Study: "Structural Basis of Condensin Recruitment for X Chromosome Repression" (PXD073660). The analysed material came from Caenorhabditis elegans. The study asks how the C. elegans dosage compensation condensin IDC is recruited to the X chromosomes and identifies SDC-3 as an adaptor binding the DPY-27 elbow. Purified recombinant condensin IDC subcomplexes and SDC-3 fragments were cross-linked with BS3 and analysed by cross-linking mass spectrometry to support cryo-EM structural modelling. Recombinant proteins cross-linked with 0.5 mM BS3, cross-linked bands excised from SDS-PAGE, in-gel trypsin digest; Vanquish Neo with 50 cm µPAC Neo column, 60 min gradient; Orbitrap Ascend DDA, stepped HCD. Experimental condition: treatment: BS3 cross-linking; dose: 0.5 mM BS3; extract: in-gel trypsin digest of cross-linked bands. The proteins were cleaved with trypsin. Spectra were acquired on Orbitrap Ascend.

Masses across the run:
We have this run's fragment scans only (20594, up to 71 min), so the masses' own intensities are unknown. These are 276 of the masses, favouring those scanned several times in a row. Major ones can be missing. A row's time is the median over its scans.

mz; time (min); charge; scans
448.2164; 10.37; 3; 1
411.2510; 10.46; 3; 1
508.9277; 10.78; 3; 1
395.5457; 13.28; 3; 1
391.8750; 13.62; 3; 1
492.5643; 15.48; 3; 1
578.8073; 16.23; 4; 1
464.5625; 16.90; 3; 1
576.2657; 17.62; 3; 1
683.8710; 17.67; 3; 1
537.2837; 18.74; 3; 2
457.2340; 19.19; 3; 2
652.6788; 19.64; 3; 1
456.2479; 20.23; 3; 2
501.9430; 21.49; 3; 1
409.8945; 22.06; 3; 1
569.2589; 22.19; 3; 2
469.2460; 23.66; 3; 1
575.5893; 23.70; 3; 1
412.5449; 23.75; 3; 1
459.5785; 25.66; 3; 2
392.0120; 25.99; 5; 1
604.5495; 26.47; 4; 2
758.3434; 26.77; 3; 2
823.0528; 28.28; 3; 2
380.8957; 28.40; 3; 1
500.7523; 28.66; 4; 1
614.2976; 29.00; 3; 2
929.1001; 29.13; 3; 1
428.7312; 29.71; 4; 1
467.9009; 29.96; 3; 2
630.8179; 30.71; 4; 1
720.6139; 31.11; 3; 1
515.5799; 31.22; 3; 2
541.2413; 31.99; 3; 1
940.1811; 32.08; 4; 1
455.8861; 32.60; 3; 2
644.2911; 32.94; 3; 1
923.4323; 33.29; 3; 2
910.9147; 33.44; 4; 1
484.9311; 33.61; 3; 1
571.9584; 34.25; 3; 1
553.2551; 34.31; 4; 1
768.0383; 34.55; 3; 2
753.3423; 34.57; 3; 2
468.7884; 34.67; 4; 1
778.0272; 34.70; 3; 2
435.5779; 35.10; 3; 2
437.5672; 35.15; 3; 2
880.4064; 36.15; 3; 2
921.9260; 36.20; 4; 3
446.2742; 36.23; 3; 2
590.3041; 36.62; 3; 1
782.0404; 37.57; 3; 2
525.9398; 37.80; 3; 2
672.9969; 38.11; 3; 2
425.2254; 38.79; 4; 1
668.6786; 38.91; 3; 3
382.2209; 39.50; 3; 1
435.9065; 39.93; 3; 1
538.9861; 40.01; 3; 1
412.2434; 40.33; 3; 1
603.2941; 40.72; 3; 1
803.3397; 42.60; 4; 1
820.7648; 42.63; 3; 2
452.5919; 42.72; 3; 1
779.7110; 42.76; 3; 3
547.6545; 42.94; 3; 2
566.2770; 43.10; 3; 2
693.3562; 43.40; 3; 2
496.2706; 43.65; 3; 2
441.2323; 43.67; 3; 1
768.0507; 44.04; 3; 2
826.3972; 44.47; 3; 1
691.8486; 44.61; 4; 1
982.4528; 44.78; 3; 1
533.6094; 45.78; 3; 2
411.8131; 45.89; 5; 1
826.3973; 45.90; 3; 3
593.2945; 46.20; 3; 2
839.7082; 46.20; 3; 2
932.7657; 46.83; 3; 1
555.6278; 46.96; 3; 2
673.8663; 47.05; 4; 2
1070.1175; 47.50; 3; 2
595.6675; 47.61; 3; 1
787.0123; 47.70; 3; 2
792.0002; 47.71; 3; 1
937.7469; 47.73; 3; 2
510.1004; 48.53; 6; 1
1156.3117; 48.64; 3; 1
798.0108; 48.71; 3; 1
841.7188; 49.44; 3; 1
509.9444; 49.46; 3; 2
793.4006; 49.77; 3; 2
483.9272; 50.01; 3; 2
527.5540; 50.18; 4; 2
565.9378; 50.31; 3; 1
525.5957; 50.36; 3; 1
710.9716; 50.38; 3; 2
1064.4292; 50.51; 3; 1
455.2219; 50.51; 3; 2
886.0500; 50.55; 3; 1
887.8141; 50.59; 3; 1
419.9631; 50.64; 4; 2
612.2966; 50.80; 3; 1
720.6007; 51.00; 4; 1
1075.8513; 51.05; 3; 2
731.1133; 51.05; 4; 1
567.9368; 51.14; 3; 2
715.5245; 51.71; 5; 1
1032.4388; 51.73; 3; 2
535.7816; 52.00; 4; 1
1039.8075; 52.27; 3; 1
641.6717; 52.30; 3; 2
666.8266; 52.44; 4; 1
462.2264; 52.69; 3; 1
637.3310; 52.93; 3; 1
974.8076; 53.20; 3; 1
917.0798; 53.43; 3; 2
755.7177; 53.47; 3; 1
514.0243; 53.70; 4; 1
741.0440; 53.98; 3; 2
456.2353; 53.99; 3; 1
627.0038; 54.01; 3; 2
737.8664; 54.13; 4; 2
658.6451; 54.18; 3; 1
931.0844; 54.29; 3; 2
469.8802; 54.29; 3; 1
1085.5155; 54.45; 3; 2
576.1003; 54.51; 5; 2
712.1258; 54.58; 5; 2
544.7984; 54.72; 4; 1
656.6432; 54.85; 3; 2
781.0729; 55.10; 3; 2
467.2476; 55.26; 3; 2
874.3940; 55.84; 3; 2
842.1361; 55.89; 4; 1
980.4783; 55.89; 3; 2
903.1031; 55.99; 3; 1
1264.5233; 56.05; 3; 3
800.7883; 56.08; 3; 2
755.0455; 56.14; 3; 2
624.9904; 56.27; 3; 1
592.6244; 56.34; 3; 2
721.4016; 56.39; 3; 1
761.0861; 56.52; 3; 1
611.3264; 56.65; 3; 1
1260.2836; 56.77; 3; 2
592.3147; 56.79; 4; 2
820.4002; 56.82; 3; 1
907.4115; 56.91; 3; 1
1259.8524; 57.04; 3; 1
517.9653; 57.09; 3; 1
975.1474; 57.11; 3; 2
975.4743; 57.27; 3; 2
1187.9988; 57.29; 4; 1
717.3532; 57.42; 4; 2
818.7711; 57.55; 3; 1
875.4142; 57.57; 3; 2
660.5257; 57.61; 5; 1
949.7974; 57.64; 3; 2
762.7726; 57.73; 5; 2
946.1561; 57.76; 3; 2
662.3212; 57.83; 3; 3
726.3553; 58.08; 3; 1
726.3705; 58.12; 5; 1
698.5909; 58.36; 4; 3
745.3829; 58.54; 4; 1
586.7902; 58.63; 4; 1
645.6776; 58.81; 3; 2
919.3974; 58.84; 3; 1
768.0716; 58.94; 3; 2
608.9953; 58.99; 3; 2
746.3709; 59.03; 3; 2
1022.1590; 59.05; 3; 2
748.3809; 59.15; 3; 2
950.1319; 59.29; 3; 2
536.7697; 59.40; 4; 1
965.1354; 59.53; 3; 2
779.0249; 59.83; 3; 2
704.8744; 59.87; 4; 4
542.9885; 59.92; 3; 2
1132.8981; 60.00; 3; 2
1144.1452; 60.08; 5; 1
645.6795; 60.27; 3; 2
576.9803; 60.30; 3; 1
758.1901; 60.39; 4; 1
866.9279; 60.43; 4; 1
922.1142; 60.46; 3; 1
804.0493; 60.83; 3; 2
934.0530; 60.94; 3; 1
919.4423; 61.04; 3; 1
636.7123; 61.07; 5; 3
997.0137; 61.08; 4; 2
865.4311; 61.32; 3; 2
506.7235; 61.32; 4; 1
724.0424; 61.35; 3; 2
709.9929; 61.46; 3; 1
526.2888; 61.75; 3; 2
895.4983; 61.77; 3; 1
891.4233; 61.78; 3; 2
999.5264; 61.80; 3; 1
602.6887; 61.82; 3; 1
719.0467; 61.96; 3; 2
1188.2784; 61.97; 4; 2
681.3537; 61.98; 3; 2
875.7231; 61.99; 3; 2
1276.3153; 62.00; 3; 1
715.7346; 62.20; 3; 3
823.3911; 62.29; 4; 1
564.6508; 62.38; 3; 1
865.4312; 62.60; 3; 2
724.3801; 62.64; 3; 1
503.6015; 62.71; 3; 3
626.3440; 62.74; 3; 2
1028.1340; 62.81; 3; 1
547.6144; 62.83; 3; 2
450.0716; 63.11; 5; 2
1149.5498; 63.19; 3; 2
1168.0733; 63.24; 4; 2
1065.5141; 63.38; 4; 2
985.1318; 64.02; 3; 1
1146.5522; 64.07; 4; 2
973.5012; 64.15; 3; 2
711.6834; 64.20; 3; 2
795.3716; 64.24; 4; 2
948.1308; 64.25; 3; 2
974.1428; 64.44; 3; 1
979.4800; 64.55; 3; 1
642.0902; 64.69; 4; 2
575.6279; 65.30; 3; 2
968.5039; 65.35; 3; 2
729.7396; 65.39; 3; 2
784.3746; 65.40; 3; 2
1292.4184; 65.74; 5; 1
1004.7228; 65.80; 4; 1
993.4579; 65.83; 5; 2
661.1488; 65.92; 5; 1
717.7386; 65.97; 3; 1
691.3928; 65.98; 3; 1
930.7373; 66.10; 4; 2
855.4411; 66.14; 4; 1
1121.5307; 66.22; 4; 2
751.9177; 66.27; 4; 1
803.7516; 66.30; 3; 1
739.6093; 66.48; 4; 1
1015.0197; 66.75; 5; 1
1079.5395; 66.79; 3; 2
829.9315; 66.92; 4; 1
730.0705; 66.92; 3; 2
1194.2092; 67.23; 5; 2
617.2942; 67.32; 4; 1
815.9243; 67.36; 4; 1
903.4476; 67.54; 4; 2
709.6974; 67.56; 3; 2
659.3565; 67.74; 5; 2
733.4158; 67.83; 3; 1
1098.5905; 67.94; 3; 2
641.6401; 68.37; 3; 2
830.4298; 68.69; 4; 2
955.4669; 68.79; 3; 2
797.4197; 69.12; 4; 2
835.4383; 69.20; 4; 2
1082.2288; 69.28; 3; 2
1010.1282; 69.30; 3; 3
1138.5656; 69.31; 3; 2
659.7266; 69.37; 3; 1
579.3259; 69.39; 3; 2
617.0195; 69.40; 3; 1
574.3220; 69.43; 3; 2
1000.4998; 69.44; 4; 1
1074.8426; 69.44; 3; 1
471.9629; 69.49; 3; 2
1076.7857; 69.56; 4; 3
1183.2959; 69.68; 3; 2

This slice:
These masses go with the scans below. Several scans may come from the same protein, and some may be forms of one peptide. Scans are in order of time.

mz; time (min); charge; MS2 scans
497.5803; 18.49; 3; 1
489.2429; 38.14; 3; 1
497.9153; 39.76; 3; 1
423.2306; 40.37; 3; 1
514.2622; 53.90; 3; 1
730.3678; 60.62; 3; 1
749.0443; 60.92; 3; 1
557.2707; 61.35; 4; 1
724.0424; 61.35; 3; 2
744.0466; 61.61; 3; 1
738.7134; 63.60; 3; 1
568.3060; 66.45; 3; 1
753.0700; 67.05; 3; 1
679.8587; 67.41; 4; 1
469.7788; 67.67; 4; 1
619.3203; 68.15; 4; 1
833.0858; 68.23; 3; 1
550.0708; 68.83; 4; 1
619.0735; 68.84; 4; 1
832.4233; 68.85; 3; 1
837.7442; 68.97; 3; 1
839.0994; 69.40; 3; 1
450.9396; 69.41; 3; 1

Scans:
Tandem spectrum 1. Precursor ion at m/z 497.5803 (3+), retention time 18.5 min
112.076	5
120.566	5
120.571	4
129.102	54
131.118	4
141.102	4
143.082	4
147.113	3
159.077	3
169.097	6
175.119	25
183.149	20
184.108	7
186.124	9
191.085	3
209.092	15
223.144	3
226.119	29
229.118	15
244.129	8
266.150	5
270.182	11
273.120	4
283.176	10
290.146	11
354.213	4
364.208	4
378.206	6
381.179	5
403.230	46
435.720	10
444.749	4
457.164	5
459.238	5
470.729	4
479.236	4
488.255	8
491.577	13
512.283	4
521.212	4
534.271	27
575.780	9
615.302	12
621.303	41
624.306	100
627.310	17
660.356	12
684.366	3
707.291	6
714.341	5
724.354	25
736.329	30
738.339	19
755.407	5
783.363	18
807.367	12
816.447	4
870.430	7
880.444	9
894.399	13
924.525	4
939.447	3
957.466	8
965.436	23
Matches:
1) DKPK[+57.0215]ASADSMIDR, probable
Ions assigned: 159.08 = internal-AS, 175.12 = y(1), 226.12 = b(2)-H2O, 229.12 = internal-ID, 244.13 = b(2), 273.12 = y(2)-NH3, 283.18 = internal-PK[+57.0215], 290.15 = y(2), 354.21 = internal-PK[+57.0215]A, 378.21 = b(7)++, 403.23 = y(3), 435.72 = b(8)++, 459.24 = y(12)+++, 479.24 = b(9)++, 491.58 = parent-H2O+++, 512.28 = internal-PK[+57.0215]ASA, 534.27 = y(4), 575.78 = y(10)++, 615.30 = y(11)-H2O++, 621.30 = y(5), 624.31 = y(11)++, 627.31 = internal-PK[+57.0215]ASAD, 684.37 = b(6), 736.33 = y(6), 755.41 = b(7), 807.37 = y(7), 870.43 = b(8), 894.40 = y(8), 939.45 = b(9)-H2O, 957.47 = b(9), 965.44 = y(9)

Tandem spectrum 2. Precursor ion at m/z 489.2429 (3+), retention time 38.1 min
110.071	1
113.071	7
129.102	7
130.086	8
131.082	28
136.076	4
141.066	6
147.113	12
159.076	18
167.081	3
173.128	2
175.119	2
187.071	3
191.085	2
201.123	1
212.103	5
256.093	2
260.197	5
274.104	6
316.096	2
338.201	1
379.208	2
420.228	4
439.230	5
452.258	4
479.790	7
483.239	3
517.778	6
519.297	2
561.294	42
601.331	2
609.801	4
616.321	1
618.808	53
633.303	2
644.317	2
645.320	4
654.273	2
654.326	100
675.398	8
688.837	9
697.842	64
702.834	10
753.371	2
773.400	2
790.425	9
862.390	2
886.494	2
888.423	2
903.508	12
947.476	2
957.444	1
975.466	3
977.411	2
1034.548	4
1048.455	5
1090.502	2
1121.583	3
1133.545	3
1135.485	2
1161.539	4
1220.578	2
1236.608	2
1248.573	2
Matches:
1) ASADSMIDRVC[+57.0215]IK, confident
Ions assigned: 129.10 = y(1)-H2O, 130.09 = y(1)-NH3, 131.08 = a(2), 141.07 = b(2)-H2O, 147.11 = y(1), 159.08 = b(2), 187.07 = internal-AD, 212.10 = b(3)-H2O, 256.09 = internal-SAD-H2O, 260.20 = y(2), 274.10 = internal-SAD, 338.20 = y(5)++, 420.23 = y(3), 452.26 = y(7)++, 483.24 = parent-H2O+++, 517.78 = y(8)++, 519.30 = y(4), 561.29 = y(9)++, 609.80 = y(10)-H2O++, 618.81 = y(10)++, 645.32 = y(11)-H2O++, 654.33 = y(11)++, 675.40 = y(5), 688.84 = y(12)-H2O++, 697.84 = y(12)++, 773.40 = y(6)-NH3, 790.43 = y(6), 903.51 = y(7), 1034.55 = y(8), 1121.58 = y(9), 1236.61 = y(10)

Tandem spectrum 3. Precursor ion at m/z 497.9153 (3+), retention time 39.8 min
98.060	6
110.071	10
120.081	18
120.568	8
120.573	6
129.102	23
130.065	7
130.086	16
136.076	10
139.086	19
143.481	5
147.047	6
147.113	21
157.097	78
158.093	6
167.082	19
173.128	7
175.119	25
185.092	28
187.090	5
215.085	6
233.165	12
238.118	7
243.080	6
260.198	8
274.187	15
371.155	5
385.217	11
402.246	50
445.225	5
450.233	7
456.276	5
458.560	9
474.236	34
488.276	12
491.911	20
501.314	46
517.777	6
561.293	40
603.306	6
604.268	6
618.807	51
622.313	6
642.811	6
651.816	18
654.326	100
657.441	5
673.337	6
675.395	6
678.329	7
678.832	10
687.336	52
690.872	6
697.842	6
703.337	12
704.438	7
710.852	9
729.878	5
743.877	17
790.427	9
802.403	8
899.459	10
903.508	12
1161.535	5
Compared with scan 2, this peptide measures about 26.02 Da heavier. The peaks in common include scan 2's y(5), y(6), y(7), y(8)++, y(9)++, y(10)++, y(11)++ and y(12)++. Shifted by that mass: that scan's b(2) to 185.09.
Matches:
1) [+26.0157]-ASADSMIDRVC[+57.0215]IK, likely
Ions assigned: 98.06 = b(1), 129.10 = y(1)-H2O, 130.09 = y(1)-NH3, 147.11 = y(1), 157.10 = a(2), 167.08 = b(2)-H2O, 185.09 = b(2), 238.12 = b(3)-H2O, 260.20 = y(2), 371.16 = b(4), 385.22 = internal-IDR, 491.91 = parent-H2O+++, 517.78 = y(8)++, 561.29 = y(9)++, 618.81 = y(10)++, 654.33 = y(11)++, 675.40 = y(5), 697.84 = y(12)++, 790.43 = y(6), 903.51 = y(7)

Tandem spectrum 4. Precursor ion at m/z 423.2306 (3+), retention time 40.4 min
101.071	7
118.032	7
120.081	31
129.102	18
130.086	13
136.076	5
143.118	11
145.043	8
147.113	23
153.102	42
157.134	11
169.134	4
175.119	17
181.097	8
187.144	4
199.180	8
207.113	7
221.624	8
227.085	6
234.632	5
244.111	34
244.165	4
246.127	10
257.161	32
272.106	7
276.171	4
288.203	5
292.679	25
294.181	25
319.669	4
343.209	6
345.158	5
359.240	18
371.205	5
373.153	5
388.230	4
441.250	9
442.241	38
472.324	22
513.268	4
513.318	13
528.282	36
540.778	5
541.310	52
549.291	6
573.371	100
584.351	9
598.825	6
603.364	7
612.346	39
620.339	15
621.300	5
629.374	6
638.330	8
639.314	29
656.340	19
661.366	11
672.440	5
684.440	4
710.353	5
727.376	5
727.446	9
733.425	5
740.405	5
Matches:
1) AVRDVAQSFFK, confident
Ions assigned: 101.07 = Q immonium, 120.08 = F immonium, 129.10 = y(1)-H2O, 130.09 = y(1)-NH3, 143.12 = a(2), 147.11 = y(1), 153.10 = b(2)-H2O, 221.62 = b(4)++, 276.17 = y(2)-H2O, 294.18 = y(2), 319.67 = y(5)-H2O++, 371.21 = internal-VRD, 441.25 = y(3), 442.24 = b(4), 513.32 = a(5), 528.28 = y(4), 540.78 = y(9)-NH3++, 541.31 = b(5), 549.29 = y(9)++, 584.35 = a(6), 598.83 = y(10)++, 612.35 = b(6), 638.33 = y(5)-H2O, 639.31 = y(5)-NH3, 656.34 = y(5), 710.35 = y(6)-NH3, 727.38 = y(6), 740.41 = b(7)

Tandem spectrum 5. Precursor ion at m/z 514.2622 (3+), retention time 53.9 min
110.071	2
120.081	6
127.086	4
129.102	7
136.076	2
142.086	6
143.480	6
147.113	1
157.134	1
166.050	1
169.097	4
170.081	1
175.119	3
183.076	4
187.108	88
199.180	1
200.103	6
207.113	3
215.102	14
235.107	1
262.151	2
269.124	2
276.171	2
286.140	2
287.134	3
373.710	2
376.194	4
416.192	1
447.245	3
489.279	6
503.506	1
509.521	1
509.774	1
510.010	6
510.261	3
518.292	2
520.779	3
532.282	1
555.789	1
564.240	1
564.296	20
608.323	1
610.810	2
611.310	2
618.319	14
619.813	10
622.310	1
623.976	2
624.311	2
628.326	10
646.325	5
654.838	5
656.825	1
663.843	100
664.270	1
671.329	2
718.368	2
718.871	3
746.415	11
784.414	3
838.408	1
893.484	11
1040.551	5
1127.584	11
Matches:
1) DVAQSFFKELNSR, confident
Ions assigned: 120.08 = F immonium, 175.12 = y(1), 187.11 = a(2), 200.10 = internal-AQ, 207.11 = internal-SF-CO, 215.10 = b(2), 235.11 = internal-SF, 262.15 = y(2), 269.12 = internal-AQS-H2O, 276.17 = internal-FK, 286.14 = b(3), 287.13 = internal-AQS, 373.71 = y(6)++, 376.19 = y(3), 447.25 = y(7)++, 489.28 = y(4), 520.78 = y(8)++, 564.30 = y(9)++, 618.32 = y(5), 619.81 = y(10)-NH3++, 628.33 = y(10)++, 654.84 = y(11)-H2O++, 663.84 = y(11)++, 746.42 = y(6), 893.48 = y(7), 1040.55 = y(8), 1127.58 = y(9)

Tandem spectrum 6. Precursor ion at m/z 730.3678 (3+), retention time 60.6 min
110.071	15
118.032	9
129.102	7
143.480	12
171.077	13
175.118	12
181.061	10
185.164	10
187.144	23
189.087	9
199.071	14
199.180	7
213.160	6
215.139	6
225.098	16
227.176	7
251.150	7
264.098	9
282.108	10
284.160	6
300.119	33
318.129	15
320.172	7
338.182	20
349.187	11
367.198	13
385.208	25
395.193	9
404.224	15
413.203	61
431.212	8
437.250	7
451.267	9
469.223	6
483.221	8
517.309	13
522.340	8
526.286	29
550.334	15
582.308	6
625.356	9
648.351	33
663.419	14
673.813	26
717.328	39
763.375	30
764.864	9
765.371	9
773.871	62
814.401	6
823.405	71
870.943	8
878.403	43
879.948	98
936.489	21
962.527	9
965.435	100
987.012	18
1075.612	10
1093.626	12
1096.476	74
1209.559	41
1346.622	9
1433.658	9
Matches:
1) ESTILVLSHLMSN[+0.9840]DMIQTR, confident
Ions assigned: 110.07 = H immonium, 175.12 = y(1), 185.16 = internal-LV-CO, 187.14 = internal-TI-CO, 189.09 = a(2), 199.07 = b(2)-H2O, 199.18 = internal-IL-CO, 213.16 = internal-LV, 215.14 = internal-TI, 225.10 = internal-SH, 227.18 = internal-IL, 251.15 = internal-HL, 300.12 = b(3)-H2O, 318.13 = b(3), 320.17 = internal-LSH-H2O, 338.18 = internal-LSH, 404.22 = y(3), 413.20 = b(4)-H2O, 431.21 = b(4), 437.25 = internal-VLSH, 451.27 = internal-LSHL, 469.22 = internal-SHLM, 483.22 = y(8)++, 517.31 = y(4), 526.29 = b(5)-H2O, 625.36 = b(6)-H2O, 648.35 = y(5), 673.81 = y(11)++, 717.33 = y(12)++, 763.38 = y(6), 764.86 = y(13)-H2O++, 765.37 = y(13)-H2O++ iso1, 773.87 = y(13)++, 814.40 = y(14)-H2O++, 823.41 = y(14)++, 870.94 = y(15)-H2O++, 878.40 = y(7), 879.95 = y(15)++, 936.49 = y(16)++, 962.53 = b(9)-H2O, 965.44 = y(8), 987.01 = y(17)++, 1075.61 = b(10)-H2O, 1093.63 = b(10), 1096.48 = y(9), 1209.56 = y(10), 1346.62 = y(11), 1433.66 = y(12)

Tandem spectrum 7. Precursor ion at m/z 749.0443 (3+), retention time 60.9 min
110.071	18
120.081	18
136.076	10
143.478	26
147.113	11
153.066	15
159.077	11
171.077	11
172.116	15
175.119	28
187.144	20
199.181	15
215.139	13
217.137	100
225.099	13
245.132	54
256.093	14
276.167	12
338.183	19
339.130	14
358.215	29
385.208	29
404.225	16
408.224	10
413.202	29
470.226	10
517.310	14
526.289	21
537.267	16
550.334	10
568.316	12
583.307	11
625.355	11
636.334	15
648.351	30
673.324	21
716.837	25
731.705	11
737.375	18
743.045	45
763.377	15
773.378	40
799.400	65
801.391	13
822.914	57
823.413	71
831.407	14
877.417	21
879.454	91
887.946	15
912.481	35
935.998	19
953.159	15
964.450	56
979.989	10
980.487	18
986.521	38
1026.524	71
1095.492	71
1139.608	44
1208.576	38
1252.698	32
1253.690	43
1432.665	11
Matches:
1) E[+57.0215]STILVLSHLMSNDMIQTR, unlikely
2) [+57.0215]-ESTILVLSHLMSNDMIQTR, unlikely
Too few site-determining ions to place the modification firmly.
Ions assigned for the first candidate: 110.07 = H immonium, 159.08 = a(1), 175.12 = y(1), 187.14 = internal-TI-CO, 215.14 = internal-TI, 217.14 = internal-LM-CO, 225.10 = internal-SH, 245.13 = internal-LM, 256.09 = b(2)-H2O, 276.17 = y(2), 338.18 = internal-LSH, 404.23 = y(3), 470.23 = b(4)-H2O, 517.31 = y(4), 583.31 = b(5)-H2O, 648.35 = y(5), 673.32 = y(11)++, 716.84 = y(12)++, 743.05 = parent-H2O+++, 763.38 = y(6), 773.38 = y(13)++, 799.40 = b(14)++, 822.91 = y(14)++, 823.41 = y(14)++ iso1, 877.42 = y(7), 879.45 = y(15)++, 936.00 = y(16)++, 964.45 = y(8), 986.52 = y(17)++, 1095.49 = y(9), 1208.58 = y(10), 1432.67 = y(12)

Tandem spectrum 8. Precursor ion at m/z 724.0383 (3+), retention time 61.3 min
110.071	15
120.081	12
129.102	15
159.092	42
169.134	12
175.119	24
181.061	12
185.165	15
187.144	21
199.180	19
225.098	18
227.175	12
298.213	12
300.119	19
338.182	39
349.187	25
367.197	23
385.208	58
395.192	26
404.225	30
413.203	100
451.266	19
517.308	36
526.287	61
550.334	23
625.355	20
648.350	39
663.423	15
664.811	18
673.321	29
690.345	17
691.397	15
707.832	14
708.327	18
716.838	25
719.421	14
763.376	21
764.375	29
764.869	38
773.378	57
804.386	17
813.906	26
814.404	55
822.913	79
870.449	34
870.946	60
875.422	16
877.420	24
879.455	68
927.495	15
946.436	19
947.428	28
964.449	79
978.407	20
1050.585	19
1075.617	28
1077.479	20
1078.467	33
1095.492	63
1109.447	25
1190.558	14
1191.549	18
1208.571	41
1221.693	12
Matches:
1) ES[-18.0106]TILVLSHLMSNDMIQTR, possible
2) E[-18.0106]STILVLSHLMSNDMIQTR, unlikely
3) EST[-18.0106]ILVLSHLMSNDMIQTR, unlikely
Too few site-determining ions to place the modification firmly.
Ions assigned for the first candidate: 110.07 = H immonium, 175.12 = y(1), 181.06 = b(2)-H2O, 199.18 = internal-IL-CO, 225.10 = internal-SH, 227.18 = internal-IL, 300.12 = b(3), 338.18 = internal-LSH, 385.21 = a(4), 395.19 = b(4)-H2O, 404.23 = y(3), 413.20 = b(4), 451.27 = internal-LSHL, 517.31 = y(4), 526.29 = b(5), 625.36 = b(6), 648.35 = y(5), 664.81 = y(11)-NH3++, 673.32 = y(11)++, 707.83 = y(12)-H2O++, 708.33 = y(12)-NH3++, 716.84 = y(12)++, 763.38 = y(6), 764.38 = y(13)-H2O++, 764.87 = y(13)-NH3++, 773.38 = y(13)++, 813.91 = y(14)-H2O++, 814.40 = y(14)-NH3++, 822.91 = y(14)++, 870.45 = y(15)-H2O++, 870.95 = y(15)-NH3++, 875.42 = b(16)-NH3++, 877.42 = y(7), 879.46 = y(15)++, 946.44 = y(8)-H2O, 947.43 = y(8)-NH3, 964.45 = y(8), 1075.62 = b(10), 1077.48 = y(9)-H2O, 1078.47 = y(9)-NH3, 1095.49 = y(9), 1190.56 = y(10)-H2O, 1191.55 = y(10)-NH3, 1208.57 = y(10)

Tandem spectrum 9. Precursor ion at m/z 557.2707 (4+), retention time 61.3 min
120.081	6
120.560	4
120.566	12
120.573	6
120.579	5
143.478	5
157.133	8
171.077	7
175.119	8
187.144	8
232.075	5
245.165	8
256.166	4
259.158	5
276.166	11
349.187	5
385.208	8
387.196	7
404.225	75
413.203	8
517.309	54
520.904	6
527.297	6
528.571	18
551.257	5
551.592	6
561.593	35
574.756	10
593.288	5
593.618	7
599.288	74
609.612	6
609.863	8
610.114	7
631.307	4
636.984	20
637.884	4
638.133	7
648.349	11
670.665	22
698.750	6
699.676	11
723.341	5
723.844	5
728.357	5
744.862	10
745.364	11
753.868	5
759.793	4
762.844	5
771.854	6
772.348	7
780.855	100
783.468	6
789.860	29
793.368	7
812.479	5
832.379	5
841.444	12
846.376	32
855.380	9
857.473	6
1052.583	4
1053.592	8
Against scan 6, the neutral mass is about 36.97 Da heavier. Recurring here: scan 6's y(1), y(3), y(4) and y(5).
Matches:
1) ESTILVLSHLMSNDMIQTR and a calcium ion in place of two protons (+37.947 Da), position not fixed by the fragments, probable
Ions assigned: 175.12 = y(1), 259.16 = y(4)++, 276.17 = y(2), 387.20 = y(3)-NH3, 404.23 = y(3), 413.20 = b(4)-H2O, 517.31 = y(4), 528.57 = y(13)+++, 561.59 = y(14)+++, 599.29 = y(15)+++, 636.98 = y(16)+++, 648.35 = y(5), 670.67 = y(17)+++, 699.68 = y(18)+++, 780.86 = b(14)-H2O++, 789.86 = b(14)++, 846.38 = b(15)-H2O++, 855.38 = b(15)++

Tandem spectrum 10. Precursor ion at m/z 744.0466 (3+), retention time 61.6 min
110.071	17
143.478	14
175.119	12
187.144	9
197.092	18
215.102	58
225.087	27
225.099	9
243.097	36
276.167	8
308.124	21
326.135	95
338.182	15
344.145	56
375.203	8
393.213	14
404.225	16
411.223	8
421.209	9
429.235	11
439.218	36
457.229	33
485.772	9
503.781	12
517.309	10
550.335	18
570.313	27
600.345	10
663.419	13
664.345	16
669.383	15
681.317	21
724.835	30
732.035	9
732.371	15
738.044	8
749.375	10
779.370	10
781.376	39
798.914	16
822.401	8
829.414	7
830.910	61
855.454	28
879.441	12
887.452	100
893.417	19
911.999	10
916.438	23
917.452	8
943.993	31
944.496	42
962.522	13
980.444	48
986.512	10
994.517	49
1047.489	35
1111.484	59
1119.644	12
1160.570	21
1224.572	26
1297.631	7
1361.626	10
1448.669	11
Against scan 9, this peptide measures about 4.06 Da heavier. The peaks in common include that scan's y(1), y(2), y(3) and y(4).
Matches:
1) [+26.0157]-ESTILVLSHLMSNDM[+15.9949]IQTR, probable
Ions assigned: 110.07 = H immonium, 175.12 = y(1), 215.10 = a(2), 225.09 = b(2)-H2O, 225.10 = internal-SH, 243.10 = b(2), 276.17 = y(2), 326.14 = b(3)-H2O, 338.18 = internal-LSH, 344.15 = b(3), 404.23 = y(3), 429.24 = a(4), 439.22 = b(4)-H2O, 457.23 = b(4), 503.78 = b(9)++, 517.31 = y(4), 570.31 = b(5), 600.35 = y(5)-CH4SO, 664.35 = y(5), 669.38 = b(6), 681.32 = y(11)++, 724.84 = y(12)++, 738.04 = parent-H2O+++, 749.38 = y(13)-CH4SO++, 779.37 = y(6), 781.38 = y(13)++, 798.91 = y(14)-CH4SO++, 822.40 = y(14)-NH3++, 829.41 = y(7)-CH4SO, 830.91 = y(14)++, 855.45 = y(15)-CH4SO++, 887.45 = y(15)++, 893.42 = y(7), 912.00 = y(16)-CH4SO++, 943.99 = y(16)++, 944.50 = y(16)++ iso1, 962.52 = y(17)-CH4SO++, 980.44 = y(8), 994.52 = y(17)++, 1047.49 = y(9)-CH4SO, 1111.48 = y(9), 1119.64 = b(10), 1160.57 = y(10)-CH4SO, 1224.57 = y(10), 1297.63 = y(11)-CH4SO, 1361.63 = y(11), 1448.67 = y(12)

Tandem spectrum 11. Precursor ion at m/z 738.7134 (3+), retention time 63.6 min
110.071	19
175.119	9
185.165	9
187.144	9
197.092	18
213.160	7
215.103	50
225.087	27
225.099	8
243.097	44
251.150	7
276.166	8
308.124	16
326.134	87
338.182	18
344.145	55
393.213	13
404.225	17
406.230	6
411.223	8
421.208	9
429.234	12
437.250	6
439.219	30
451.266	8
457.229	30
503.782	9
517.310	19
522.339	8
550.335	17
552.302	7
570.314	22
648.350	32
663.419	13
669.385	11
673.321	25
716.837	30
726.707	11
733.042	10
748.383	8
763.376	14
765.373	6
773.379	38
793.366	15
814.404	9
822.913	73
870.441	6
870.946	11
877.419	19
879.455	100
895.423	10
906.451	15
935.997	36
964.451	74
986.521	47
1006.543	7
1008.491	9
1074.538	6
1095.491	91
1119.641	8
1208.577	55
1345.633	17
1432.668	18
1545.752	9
Relative to scan 10, this peptide measures about 16.00 Da lighter. Shared peaks include scan 10's b(5), b(6), b(9)++, b(10), y(1), y(2), y(3) and y(4). Moved by the same mass: that scan's y(5) to 648.35, y(6) to 763.38, y(7) to 877.42, y(8) to 964.45, y(9) to 1095.49.
Matches:
1) [+26.0157]-ESTILVLSHLMSNDMIQTR, probable
Ions assigned: 110.07 = H immonium, 175.12 = y(1), 185.17 = internal-LV-CO, 213.16 = internal-LV, 215.10 = a(2), 225.09 = b(2)-H2O, 225.10 = internal-SH, 243.10 = b(2), 251.15 = internal-HL, 276.17 = y(2), 326.13 = b(3)-H2O, 338.18 = internal-LSH, 344.15 = b(3), 404.23 = y(3), 429.23 = a(4), 437.25 = internal-VLSH, 451.27 = internal-LSHL, 457.23 = b(4), 503.78 = b(9)++, 517.31 = y(4), 552.30 = b(5)-H2O, 570.31 = b(5), 648.35 = y(5), 669.39 = b(6), 673.32 = y(11)++, 716.84 = y(12)++, 733.04 = parent-NH3+++, 763.38 = y(6), 773.38 = y(13)++, 814.40 = y(14)-NH3++, 822.91 = y(14)++, 870.95 = y(15)-NH3++, 877.42 = y(7), 879.46 = y(15)++, 936.00 = y(16)++, 964.45 = y(8), 986.52 = y(17)++, 1095.49 = y(9), 1119.64 = b(10), 1208.58 = y(10), 1345.63 = y(11), 1432.67 = y(12), 1545.75 = y(13)

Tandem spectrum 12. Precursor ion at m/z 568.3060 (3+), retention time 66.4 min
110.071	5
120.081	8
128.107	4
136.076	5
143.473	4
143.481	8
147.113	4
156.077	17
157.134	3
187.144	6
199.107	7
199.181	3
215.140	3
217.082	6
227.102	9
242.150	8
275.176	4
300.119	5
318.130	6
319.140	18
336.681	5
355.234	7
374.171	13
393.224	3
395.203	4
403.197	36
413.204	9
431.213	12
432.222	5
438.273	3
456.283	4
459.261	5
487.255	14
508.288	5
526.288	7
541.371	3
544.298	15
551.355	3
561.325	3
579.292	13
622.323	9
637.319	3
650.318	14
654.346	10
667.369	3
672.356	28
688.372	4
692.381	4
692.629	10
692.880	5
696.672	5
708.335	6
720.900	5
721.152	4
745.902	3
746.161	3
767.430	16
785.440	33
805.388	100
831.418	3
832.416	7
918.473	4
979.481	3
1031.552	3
Matches:
1) TDTIIQLLPEFLYH, confident
Ions assigned: 110.07 = H immonium, 120.08 = F immonium, 136.08 = Y immonium, 156.08 = y(1), 187.14 = internal-TI-CO, 199.11 = internal-PE-CO, 215.14 = internal-TI, 217.08 = b(2), 227.10 = internal-PE, 242.15 = internal-IQ, 300.12 = b(3)-H2O, 318.13 = b(3), 319.14 = y(2), 355.23 = internal-IIQ, 374.17 = internal-PEF, 403.20 = y(6)++, 413.20 = b(4)-H2O, 431.21 = b(4), 432.22 = y(3), 456.28 = internal-TIIQ, 487.26 = internal-LPEF, 526.29 = b(5)-H2O, 544.30 = b(5), 579.29 = y(4), 650.32 = internal-PEFLY, 654.35 = b(6)-H2O, 672.36 = b(6), 708.34 = y(5), 767.43 = b(7)-H2O, 785.44 = b(7), 805.39 = y(6), 918.47 = y(7), 1031.55 = y(8)

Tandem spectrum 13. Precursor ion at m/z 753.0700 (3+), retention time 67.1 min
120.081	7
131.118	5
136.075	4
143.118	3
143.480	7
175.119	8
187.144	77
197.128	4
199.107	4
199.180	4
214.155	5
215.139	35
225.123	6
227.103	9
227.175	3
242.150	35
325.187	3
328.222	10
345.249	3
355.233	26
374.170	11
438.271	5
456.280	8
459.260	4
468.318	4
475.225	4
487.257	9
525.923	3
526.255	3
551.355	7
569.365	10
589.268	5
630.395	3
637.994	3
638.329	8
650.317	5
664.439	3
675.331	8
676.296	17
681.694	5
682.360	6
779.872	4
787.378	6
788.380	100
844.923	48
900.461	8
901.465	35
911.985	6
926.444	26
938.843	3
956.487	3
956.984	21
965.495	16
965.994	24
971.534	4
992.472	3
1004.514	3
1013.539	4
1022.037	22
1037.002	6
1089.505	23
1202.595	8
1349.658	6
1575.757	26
Matches:
1) TIIQLLPEFLYHLSNGNER, confident
Ions assigned: 120.08 = F immonium, 136.08 = Y immonium, 175.12 = y(1), 187.14 = a(2), 197.13 = b(2)-H2O, 199.11 = internal-PE-CO, 199.18 = internal-II-CO, 214.16 = internal-IQ-CO, 215.14 = b(2), 227.10 = internal-PE, 227.18 = internal-II, 242.15 = internal-IQ, 328.22 = b(3), 355.23 = internal-IIQ, 374.17 = internal-PEF, 438.27 = b(4)-H2O, 456.28 = b(4), 468.32 = internal-IIQL, 475.23 = y(4), 487.26 = internal-LPEF, 551.36 = b(5)-H2O, 569.37 = b(5), 589.27 = y(5), 650.32 = internal-PEFLY, 664.44 = b(6)-H2O, 675.33 = y(11)++, 676.30 = y(6), 681.69 = y(17)+++, 779.87 = y(13)-NH3++, 787.38 = internal-PEFLYH, 788.38 = y(13)++, 844.92 = y(14)++, 901.47 = y(15)++, 911.99 = b(16)-NH3++, 926.44 = y(8), 956.49 = y(16)-H2O++, 956.98 = y(16)-NH3++, 965.50 = y(16)++, 965.99 = y(16)++ iso1, 1022.04 = y(17)++, 1089.51 = y(9), 1202.60 = y(10), 1349.66 = y(11), 1575.76 = y(13)

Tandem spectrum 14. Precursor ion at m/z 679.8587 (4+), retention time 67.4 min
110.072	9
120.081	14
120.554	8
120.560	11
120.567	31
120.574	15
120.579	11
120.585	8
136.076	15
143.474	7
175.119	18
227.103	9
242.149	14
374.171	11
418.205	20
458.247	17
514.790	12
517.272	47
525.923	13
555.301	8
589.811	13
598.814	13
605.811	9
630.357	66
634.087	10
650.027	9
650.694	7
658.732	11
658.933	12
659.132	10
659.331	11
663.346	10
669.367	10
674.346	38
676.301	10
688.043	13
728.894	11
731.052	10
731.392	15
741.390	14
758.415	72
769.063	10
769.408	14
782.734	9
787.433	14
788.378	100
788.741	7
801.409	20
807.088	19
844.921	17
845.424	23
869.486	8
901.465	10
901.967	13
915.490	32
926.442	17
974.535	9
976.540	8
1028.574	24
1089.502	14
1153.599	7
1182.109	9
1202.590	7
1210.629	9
Against scan 13, the neutral mass is about 459.22 Da heavier. Recurring here: scan 13's y(1), y(6), y(8), y(9), y(10), y(13)++, y(14)++ and y(15)++. Moved by the same mass: scan 13's b(2) to 674.35 (b(6) here), b(3) to 787.43 (b(7) here), b(4) to 915.49 (b(8) here), b(5) to 1028.57 (b(9) here).
Matches:
1) SRTDTIIQLLPEFLYHLSNGNER, confident
Ions assigned: 110.07 = H immonium, 120.08 = F immonium, 136.08 = Y immonium, 175.12 = y(1), 374.17 = internal-PEF, 418.21 = y(3), 458.25 = b(8)++, 514.79 = b(9)++, 525.92 = y(13)+++, 674.35 = b(6), 676.30 = y(6), 787.43 = b(7), 788.38 = y(13)++, 844.92 = y(14)++, 845.42 = y(14)++ iso1, 901.47 = y(15)++, 901.97 = y(15)++ iso1, 915.49 = b(8), 926.44 = y(8), 1028.57 = b(9), 1089.50 = y(9), 1202.59 = y(10)

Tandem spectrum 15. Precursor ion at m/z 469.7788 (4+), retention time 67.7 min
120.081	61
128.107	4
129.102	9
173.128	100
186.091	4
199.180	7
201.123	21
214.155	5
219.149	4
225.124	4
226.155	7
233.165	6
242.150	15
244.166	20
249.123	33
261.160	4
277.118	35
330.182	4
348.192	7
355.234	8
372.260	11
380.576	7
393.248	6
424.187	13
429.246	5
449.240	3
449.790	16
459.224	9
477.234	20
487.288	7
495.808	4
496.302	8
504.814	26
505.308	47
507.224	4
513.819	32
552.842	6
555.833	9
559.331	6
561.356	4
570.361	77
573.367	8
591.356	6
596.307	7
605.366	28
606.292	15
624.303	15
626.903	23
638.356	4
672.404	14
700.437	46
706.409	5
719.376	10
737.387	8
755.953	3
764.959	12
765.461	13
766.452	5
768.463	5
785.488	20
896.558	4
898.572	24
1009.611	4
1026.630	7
Matches:
1) TVFEFLIQLLK[+57.0215]DKPK, probable
Ions assigned: 120.08 = F immonium, 129.10 = y(1)-H2O, 173.13 = a(2), 201.12 = b(2), 214.16 = internal-IQ-CO, 226.16 = y(2)-H2O, 233.17 = internal-FL-CO, 242.15 = internal-IQ, 244.17 = y(2), 249.12 = internal-FE-CO, 261.16 = internal-FL, 277.12 = internal-FE, 330.18 = b(3)-H2O, 348.19 = b(3), 355.23 = y(3)-NH3, 372.26 = y(3), 380.58 = y(9)+++, 393.25 = y(6)++, 424.19 = internal-FEF, 429.25 = internal-K[+57.0215]DK, 449.24 = a(4), 449.79 = y(7)++, 459.22 = b(4)-H2O, 477.23 = b(4), 487.29 = y(4), 504.81 = y(8)-H2O++, 505.31 = y(8)-NH3++, 513.82 = y(8)++, 559.33 = y(13)+++, 561.36 = y(9)-H2O++, 570.36 = y(9)++, 596.31 = a(5), 606.29 = b(5)-H2O, 624.30 = b(5), 626.90 = y(10)++, 672.40 = y(5), 700.44 = y(11)++, 719.38 = b(6)-H2O, 737.39 = b(6), 755.95 = y(12)-H2O++, 764.96 = y(12)++, 765.46 = y(12)++ iso1, 768.46 = y(6)-NH3, 785.49 = y(6), 898.57 = y(7), 1009.61 = y(8)-NH3, 1026.63 = y(8)

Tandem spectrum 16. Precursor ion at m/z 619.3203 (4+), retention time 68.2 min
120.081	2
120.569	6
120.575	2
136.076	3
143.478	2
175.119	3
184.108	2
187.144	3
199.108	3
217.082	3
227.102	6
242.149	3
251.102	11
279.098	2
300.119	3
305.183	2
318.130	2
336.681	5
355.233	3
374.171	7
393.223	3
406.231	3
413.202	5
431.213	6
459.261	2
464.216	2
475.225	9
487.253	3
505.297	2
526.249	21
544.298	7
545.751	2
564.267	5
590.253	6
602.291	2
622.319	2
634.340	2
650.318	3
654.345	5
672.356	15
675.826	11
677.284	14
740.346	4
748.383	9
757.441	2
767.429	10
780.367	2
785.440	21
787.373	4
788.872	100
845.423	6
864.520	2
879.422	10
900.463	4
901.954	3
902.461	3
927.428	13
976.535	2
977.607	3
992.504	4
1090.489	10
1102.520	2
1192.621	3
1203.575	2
Compared with scan 12, this peptide measures about 771.36 Da heavier. Recurring here: that scan's b(2), b(3), b(4), b(5), b(6) and b(7). Moved by the same mass, divided by the ion's charge: scan 12's y(1) to 927.43 (y(8) here), y(2) to 1090.49 (y(9) here), y(3) to 1203.58 (y(10) here), y(6)++ to 788.87 (y(13)++ here).
Matches:
1) TDTIIQLLPEFLYHLSN[+0.9840]GNER, confident
Ions assigned: 120.08 = F immonium, 136.08 = Y immonium, 175.12 = y(1), 199.11 = internal-PE-CO, 217.08 = b(2), 227.10 = internal-PE, 242.15 = internal-IQ, 300.12 = b(3)-H2O, 318.13 = b(3), 355.23 = internal-IIQ, 374.17 = internal-PEF, 413.20 = b(4)-H2O, 431.21 = b(4), 464.22 = y(8)++, 475.23 = y(4), 487.25 = internal-LPEF, 526.25 = y(13)+++, 544.30 = b(5), 545.75 = y(9)++, 590.25 = y(5), 602.29 = y(10)++, 650.32 = internal-PEFLY, 654.35 = b(6)-H2O, 672.36 = b(6), 675.83 = y(11)++, 677.28 = y(6), 740.35 = y(12)++, 757.44 = a(7), 767.43 = b(7)-H2O, 785.44 = b(7), 787.37 = internal-PEFLYH, 788.87 = y(13)++, 845.42 = y(14)++, 901.95 = y(15)++, 902.46 = y(15)++ iso1, 927.43 = y(8), 1090.49 = y(9), 1203.58 = y(10)

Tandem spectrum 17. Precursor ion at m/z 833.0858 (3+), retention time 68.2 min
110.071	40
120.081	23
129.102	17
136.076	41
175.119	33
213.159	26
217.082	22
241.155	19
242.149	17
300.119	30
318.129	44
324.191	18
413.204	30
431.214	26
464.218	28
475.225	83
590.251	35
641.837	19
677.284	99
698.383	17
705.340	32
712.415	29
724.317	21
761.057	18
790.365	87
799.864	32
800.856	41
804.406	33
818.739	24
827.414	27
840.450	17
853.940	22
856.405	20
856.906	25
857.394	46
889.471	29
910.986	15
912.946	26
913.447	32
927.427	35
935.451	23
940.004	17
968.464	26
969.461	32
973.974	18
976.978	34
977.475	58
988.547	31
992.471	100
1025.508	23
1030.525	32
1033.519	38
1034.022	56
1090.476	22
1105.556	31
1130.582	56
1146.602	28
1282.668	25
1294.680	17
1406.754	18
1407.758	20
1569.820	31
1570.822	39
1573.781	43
Matches:
1) TDTIIQLLPEFLYHLSNGNER with an aluminium ion in place of three protons (+23.958 Da); the site is not settled, possible
Ions assigned: 110.07 = H immonium, 120.08 = F immonium, 136.08 = Y immonium, 175.12 = y(1), 217.08 = b(2), 300.12 = b(3)-H2O, 318.13 = b(3), 413.20 = b(4)-H2O, 431.21 = b(4), 475.23 = y(4), 761.06 = y(19)+++, 827.41 = parent-NH3+++, 856.91 = y(14)++, 913.45 = y(15)++, 968.46 = y(16)-H2O++, 977.48 = y(16)++, 1025.51 = y(17)-NH3++, 1034.02 = y(17)++

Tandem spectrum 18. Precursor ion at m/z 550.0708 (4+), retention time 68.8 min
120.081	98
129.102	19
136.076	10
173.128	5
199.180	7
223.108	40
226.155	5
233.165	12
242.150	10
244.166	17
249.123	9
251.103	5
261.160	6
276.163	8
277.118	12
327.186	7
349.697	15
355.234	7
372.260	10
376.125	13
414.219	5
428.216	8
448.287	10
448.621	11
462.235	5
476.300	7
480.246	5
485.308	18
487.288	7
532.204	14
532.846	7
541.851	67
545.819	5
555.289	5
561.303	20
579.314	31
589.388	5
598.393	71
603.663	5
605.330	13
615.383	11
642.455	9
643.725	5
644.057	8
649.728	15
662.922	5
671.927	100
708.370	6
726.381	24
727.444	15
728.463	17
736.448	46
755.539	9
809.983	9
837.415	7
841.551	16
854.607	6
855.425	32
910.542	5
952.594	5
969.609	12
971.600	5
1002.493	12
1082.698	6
Compared with scan 15, the neutral mass is about 321.17 Da heavier. Shared peaks include scan 15's y(2), y(3) and y(4).
Matches:
1) SYKTVFEFLIQLLKDKPK, confident
Ions assigned: 120.08 = F immonium, 129.10 = y(1)-H2O, 136.08 = Y immonium, 223.11 = a(2), 226.16 = y(2)-H2O, 233.17 = internal-FL-CO, 242.15 = internal-IQ, 244.17 = y(2), 249.12 = internal-FE-CO, 251.10 = b(2), 261.16 = internal-FL, 277.12 = internal-FE, 355.23 = y(3)-NH3, 372.26 = y(3), 428.22 = b(7)++, 448.29 = y(11)+++, 448.62 = y(11)+++ iso1, 462.24 = b(4)-H2O, 476.30 = y(8)-H2O++, 480.25 = b(4), 485.31 = y(8)++, 487.29 = y(4), 532.85 = y(9)-H2O++, 541.85 = y(9)++, 545.82 = parent-NH3++++, 561.30 = b(5)-H2O, 579.31 = b(5), 589.39 = y(10)-H2O++, 598.39 = y(10)++, 615.38 = y(5), 649.73 = y(16)+++, 662.92 = y(11)-H2O++, 671.93 = y(11)++, 708.37 = b(6)-H2O, 726.38 = b(6), 727.44 = y(12)-H2O++, 728.46 = y(6), 736.45 = y(12)++, 809.98 = y(13)++, 837.42 = b(7)-H2O, 841.55 = y(7), 855.43 = b(7), 969.61 = y(8), 1002.49 = b(8), 1082.70 = y(9)

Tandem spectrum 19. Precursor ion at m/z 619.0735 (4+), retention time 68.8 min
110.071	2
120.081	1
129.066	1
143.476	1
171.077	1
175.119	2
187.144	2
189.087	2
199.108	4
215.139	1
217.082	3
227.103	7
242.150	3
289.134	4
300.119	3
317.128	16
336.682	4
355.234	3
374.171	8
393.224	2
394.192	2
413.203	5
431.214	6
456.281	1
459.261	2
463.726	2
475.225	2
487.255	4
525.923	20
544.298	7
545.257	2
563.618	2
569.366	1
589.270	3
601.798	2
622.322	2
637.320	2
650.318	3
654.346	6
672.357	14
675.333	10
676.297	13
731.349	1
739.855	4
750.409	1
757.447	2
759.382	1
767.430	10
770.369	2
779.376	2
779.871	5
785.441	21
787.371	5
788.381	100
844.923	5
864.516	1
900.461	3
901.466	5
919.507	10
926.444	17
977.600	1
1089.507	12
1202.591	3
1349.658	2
Compared with scan 16, this peptide measures about 0.99 Da lighter. Recurring here: scan 16's b(2), b(4), b(5), b(6), b(7), y(1) and y(4). Moved by the same mass, divided by the ion's charge: scan 16's y(5) to 589.27, y(6) to 676.30, y(8) to 926.44, y(8)++ to 463.73, y(9) to 1089.51.
Matches:
1) TDTIIQLLPEFLYHLSNGNER, confident
Ions assigned: 110.07 = H immonium, 120.08 = F immonium, 175.12 = y(1), 187.14 = internal-TI-CO, 189.09 = a(2), 199.11 = internal-PE-CO, 215.14 = internal-TI, 217.08 = b(2), 227.10 = internal-PE, 242.15 = internal-IQ, 300.12 = b(3)-H2O, 355.23 = internal-IIQ, 374.17 = internal-PEF, 413.20 = b(4)-H2O, 431.21 = b(4), 456.28 = internal-TIIQ, 463.73 = y(8)++, 475.23 = y(4), 487.26 = internal-LPEF, 525.92 = y(13)+++, 544.30 = b(5), 545.26 = y(9)++, 563.62 = y(14)+++, 589.27 = y(5), 601.80 = y(10)++, 650.32 = internal-PEFLY, 654.35 = b(6)-H2O, 672.36 = b(6), 675.33 = y(11)++, 676.30 = y(6), 739.86 = y(12)++, 757.45 = a(7), 767.43 = b(7)-H2O, 779.38 = y(13)-H2O++, 779.87 = y(13)-NH3++, 785.44 = b(7), 788.38 = y(13)++, 844.92 = y(14)++, 901.47 = y(15)++, 926.44 = y(8), 1089.51 = y(9), 1202.59 = y(10), 1349.66 = y(11)

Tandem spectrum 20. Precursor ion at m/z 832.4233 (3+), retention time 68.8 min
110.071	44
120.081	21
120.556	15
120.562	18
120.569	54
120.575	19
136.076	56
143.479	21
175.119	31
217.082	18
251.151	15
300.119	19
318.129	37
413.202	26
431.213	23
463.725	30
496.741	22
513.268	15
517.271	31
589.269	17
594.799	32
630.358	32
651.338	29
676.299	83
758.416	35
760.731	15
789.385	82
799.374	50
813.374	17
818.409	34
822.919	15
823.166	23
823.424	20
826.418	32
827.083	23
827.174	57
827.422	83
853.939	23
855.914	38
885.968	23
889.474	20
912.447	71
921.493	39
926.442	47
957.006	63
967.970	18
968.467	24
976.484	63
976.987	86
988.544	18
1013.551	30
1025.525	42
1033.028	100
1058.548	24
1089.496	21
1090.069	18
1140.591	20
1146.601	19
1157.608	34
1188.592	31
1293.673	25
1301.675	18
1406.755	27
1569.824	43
Against scan 19, this peptide measures about 21.98 Da heavier. The peaks in common include scan 19's b(2), b(4), y(1), y(5), y(6), y(8) and y(8)++. Moved by the same mass, divided by the ion's charge: scan 19's y(13)++ to 799.37, y(14)++ to 855.91, y(15)++ to 912.45.
Matches:
1) TDTIIQLLPEFLYHLSNGNER plus a sodium ion in place of a proton (+21.982 Da), site not determined, probable
Ions assigned: 110.07 = H immonium, 120.08 = F immonium, 136.08 = Y immonium, 175.12 = y(1), 217.08 = b(2), 251.15 = internal-HL, 300.12 = b(3)-H2O, 318.13 = b(3), 413.20 = b(4)-H2O, 431.21 = b(4), 463.73 = y(8)++, 589.27 = y(5), 676.30 = y(6), 789.39 = y(7), 799.37 = y(13)++, 826.42 = parent-H2O+++, 853.94 = b(14)++, 855.91 = y(14)++, 912.45 = y(15)++, 926.44 = y(8), 967.97 = y(16)-NH3++, 968.47 = y(16)-NH3++ iso1, 976.48 = y(16)++, 976.99 = y(16)++ iso1, 1033.03 = y(17)++, 1146.60 = b(10), 1188.59 = y(20)-H2O++, 1293.67 = b(11), 1406.76 = b(12), 1569.82 = b(13)

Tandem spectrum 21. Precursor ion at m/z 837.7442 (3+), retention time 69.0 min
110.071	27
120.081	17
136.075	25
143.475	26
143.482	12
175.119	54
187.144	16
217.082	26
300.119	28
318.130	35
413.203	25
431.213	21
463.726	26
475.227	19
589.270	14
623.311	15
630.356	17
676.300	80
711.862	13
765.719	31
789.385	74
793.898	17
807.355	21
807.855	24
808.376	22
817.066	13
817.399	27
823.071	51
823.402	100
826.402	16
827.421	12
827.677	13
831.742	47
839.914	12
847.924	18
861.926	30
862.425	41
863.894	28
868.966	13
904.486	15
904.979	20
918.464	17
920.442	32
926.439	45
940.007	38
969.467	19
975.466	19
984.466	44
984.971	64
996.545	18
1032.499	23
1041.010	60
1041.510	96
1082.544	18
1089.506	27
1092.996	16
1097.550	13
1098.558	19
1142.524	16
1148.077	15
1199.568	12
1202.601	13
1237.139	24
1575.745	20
Relative to scan 19, this peptide measures about 37.95 Da heavier. Recurring here: that scan's y(1), y(4), y(5), y(6), y(8), y(8)++, y(9) and y(10). Shifted by that mass, divided by the ion's charge: that scan's y(13)++ to 807.36, y(14)++ to 863.89, y(15)++ to 920.44.
Matches:
1) TDTIIQLLPEFLYHLSNGNER plus a calcium ion in place of two protons (+37.947 Da), site not determined, probable
Ions assigned: 110.07 = H immonium, 120.08 = F immonium, 136.08 = Y immonium, 175.12 = y(1), 217.08 = b(2), 300.12 = b(3)-H2O, 318.13 = b(3), 413.20 = b(4)-H2O, 431.21 = b(4), 463.73 = y(8)++, 475.23 = y(4), 589.27 = y(5), 676.30 = y(6), 765.72 = y(19)+++, 789.39 = y(7), 807.36 = y(13)++, 807.86 = y(13)++ iso1, 831.74 = parent-H2O+++, 861.93 = b(14)++, 862.43 = b(14)++ iso1, 863.89 = y(14)++, 918.46 = b(15)++, 920.44 = y(15)++, 926.44 = y(8), 975.47 = y(16)-H2O++, 984.47 = y(16)++, 984.97 = y(16)++ iso1, 1032.50 = y(17)-NH3++, 1041.01 = y(17)++, 1041.51 = y(17)++ iso1, 1089.51 = y(9), 1097.55 = y(18)++, 1148.08 = y(19)++, 1202.60 = y(10)

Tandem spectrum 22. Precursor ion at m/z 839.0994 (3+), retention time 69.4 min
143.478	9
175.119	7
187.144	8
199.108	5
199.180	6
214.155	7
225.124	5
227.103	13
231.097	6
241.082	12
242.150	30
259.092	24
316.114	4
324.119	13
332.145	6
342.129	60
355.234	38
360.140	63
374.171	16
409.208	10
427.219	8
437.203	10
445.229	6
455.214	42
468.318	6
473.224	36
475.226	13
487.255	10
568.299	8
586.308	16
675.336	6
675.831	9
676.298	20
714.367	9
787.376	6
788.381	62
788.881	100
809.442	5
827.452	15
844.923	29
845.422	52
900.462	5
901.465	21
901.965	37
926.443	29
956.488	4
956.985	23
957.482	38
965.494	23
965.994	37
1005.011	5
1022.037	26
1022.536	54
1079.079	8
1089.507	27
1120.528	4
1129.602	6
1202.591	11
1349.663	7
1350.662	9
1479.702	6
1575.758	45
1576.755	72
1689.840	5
Compared with scan 19, this peptide measures about 42.01 Da heavier. The peaks in common include that scan's y(8), y(9), y(10), y(11), y(11)++, y(13)++, y(14)++ and y(15)++. Moved by the same mass: scan 19's b(2) to 259.09, b(4) to 473.22, b(5) to 586.31, b(6) to 714.37, b(7) to 827.45.
Matches:
1) [+42.0106]-TDTIIQLLPEFLYHLSNGNER, probable
Ions assigned: 175.12 = y(1), 199.11 = internal-PE-CO, 214.16 = internal-IQ-CO, 227.10 = internal-PE, 231.10 = a(2), 241.08 = b(2)-H2O, 242.15 = internal-IQ, 259.09 = b(2), 332.15 = a(3), 342.13 = b(3)-H2O, 355.23 = internal-IIQ, 360.14 = b(3), 374.17 = internal-PEF, 445.23 = a(4), 455.21 = b(4)-H2O, 468.32 = internal-IIQL, 473.22 = b(4), 475.23 = y(4), 487.26 = internal-LPEF, 568.30 = b(5)-H2O, 586.31 = b(5), 675.34 = y(11)++, 675.83 = y(11)++ iso1, 676.30 = y(6), 714.37 = b(6), 787.38 = internal-PEFLYH, 788.38 = y(13)++, 788.88 = y(13)++ iso1, 809.44 = b(7)-H2O, 827.45 = b(7), 844.92 = y(14)++, 845.42 = y(14)++ iso1, 901.47 = y(15)++, 901.97 = y(15)++ iso1, 926.44 = y(8), 956.49 = y(16)-H2O++, 956.99 = y(16)-NH3++, 957.48 = y(16)-NH3++ iso1, 965.49 = y(16)++, 965.99 = y(16)++ iso1, 1022.04 = y(17)++, 1022.54 = y(17)++ iso1, 1089.51 = y(9), 1202.59 = y(10), 1349.66 = y(11), 1350.66 = y(11) iso1, 1575.76 = y(13), 1576.76 = y(13) iso1

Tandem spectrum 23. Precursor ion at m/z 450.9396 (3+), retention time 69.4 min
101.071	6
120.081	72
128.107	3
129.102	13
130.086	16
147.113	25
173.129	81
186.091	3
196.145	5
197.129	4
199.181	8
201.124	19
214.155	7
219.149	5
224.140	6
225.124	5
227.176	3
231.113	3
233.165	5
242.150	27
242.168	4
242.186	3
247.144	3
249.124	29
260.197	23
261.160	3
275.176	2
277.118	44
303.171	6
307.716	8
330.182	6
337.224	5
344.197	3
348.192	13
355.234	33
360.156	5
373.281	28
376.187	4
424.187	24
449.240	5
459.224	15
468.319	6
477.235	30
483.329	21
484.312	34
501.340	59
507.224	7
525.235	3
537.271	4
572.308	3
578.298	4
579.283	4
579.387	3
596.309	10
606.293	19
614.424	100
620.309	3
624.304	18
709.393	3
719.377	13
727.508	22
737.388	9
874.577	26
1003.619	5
Against scan 15, the neutral mass is about 525.29 Da lighter. The peaks in common include scan 15's b(2), b(3), b(4), b(5) and b(6). Shifted by that mass, divided by the ion's charge: that scan's y(5) to 147.11 (y(1) here), y(6) to 260.20 (y(2) here), y(7) to 373.28 (y(3) here), y(8) to 501.34 (y(4) here), y(9)++ to 307.72 (y(5)++ here).
Matches:
1) TVFEFLIQLLK, confident
Ions assigned: 101.07 = Q immonium, 120.08 = F immonium, 129.10 = y(1)-H2O, 130.09 = y(1)-NH3, 147.11 = y(1), 173.13 = a(2), 199.18 = internal-LI-CO, 201.12 = b(2), 214.16 = internal-IQ-CO, 219.15 = internal-VF-CO, 227.18 = internal-LI, 233.17 = internal-FL-CO, 242.15 = internal-IQ, 242.19 = y(2)-H2O, 247.14 = internal-VF, 249.12 = internal-FE-CO, 260.20 = y(2), 261.16 = internal-FL, 277.12 = internal-FE, 307.72 = y(5)++, 330.18 = b(3)-H2O, 348.19 = b(3), 355.23 = internal-LIQ, 373.28 = y(3), 376.19 = internal-VFE, 424.19 = internal-FEF, 449.24 = a(4), 459.22 = b(4)-H2O, 468.32 = internal-LIQL, 477.24 = b(4), 483.33 = y(4)-H2O, 484.31 = y(4)-NH3, 501.34 = y(4), 537.27 = internal-FEFL, 596.31 = a(5), 606.29 = b(5)-H2O, 614.42 = y(5), 624.30 = b(5), 709.39 = a(6), 719.38 = b(6)-H2O, 727.51 = y(6), 737.39 = b(6), 874.58 = y(7), 1003.62 = y(8)

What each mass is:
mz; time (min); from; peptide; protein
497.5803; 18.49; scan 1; DKPK[+57.0215]ASADSMIDR; dpy-28
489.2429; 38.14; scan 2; ASADSMIDRVC[+57.0215]IK; dpy-28
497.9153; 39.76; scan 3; [+26.0157]-ASADSMIDRVC[+57.0215]IK (uncertain); dpy-28, if the peptide is right
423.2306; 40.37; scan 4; AVRDVAQSFFK; dpy-28
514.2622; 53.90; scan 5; DVAQSFFKELNSR; dpy-28
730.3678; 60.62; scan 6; ESTILVLSHLMSN[+0.9840]DMIQTR; dpy-28
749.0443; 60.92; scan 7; E[+57.0215]STILVLSHLMSNDMIQTR (only a guess); dpy-28, if the peptide is right
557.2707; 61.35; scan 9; ESTILVLSHLMSNDMIQTR and a calcium ion in place of two protons (+37.947 Da), position not fixed by the fragments; dpy-28
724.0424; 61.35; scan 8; ES[-18.0106]TILVLSHLMSNDMIQTR (site uncertain); dpy-28
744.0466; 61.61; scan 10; [+26.0157]-ESTILVLSHLMSNDM[+15.9949]IQTR; dpy-28
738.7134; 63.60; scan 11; [+26.0157]-ESTILVLSHLMSNDMIQTR; dpy-28
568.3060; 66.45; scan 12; TDTIIQLLPEFLYH; dpy-28
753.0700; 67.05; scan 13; TIIQLLPEFLYHLSNGNER; dpy-28
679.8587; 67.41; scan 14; SRTDTIIQLLPEFLYHLSNGNER; dpy-28
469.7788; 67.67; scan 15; TVFEFLIQLLK[+57.0215]DKPK; dpy-28
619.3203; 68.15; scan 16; TDTIIQLLPEFLYHLSN[+0.9840]GNER; dpy-28
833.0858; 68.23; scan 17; TDTIIQLLPEFLYHLSNGNER and an aluminium ion in place of three protons (+23.958 Da), position not fixed by the fragments (only a guess); dpy-28, if the peptide is right
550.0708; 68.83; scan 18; SYKTVFEFLIQLLKDKPK; dpy-28
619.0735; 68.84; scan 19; TDTIIQLLPEFLYHLSNGNER; dpy-28
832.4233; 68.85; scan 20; TDTIIQLLPEFLYHLSNGNER with a sodium ion in place of a proton (+21.982 Da); the site is not settled; dpy-28
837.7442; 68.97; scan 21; TDTIIQLLPEFLYHLSNGNER + a calcium ion in place of two protons (+37.947 Da) (site open); dpy-28
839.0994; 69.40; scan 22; [+42.0106]-TDTIIQLLPEFLYHLSNGNER; dpy-28
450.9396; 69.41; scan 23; TVFEFLIQLLK; dpy-28

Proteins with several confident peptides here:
- Scans 1, 2, 4, 5, 6, 8, 9, 10, 11, 12, 13, 14, 15, 16, 18, 19, 20, 21, 22 and 23: 12 peptides of Condensin complex subunit 1 (dpy-28, Q9U2M1). These scans cover residues 1218-1236, 1252-1288 and 1293-1323 of its 1499 residues. Scans 3, 7 and 17 may belong here too.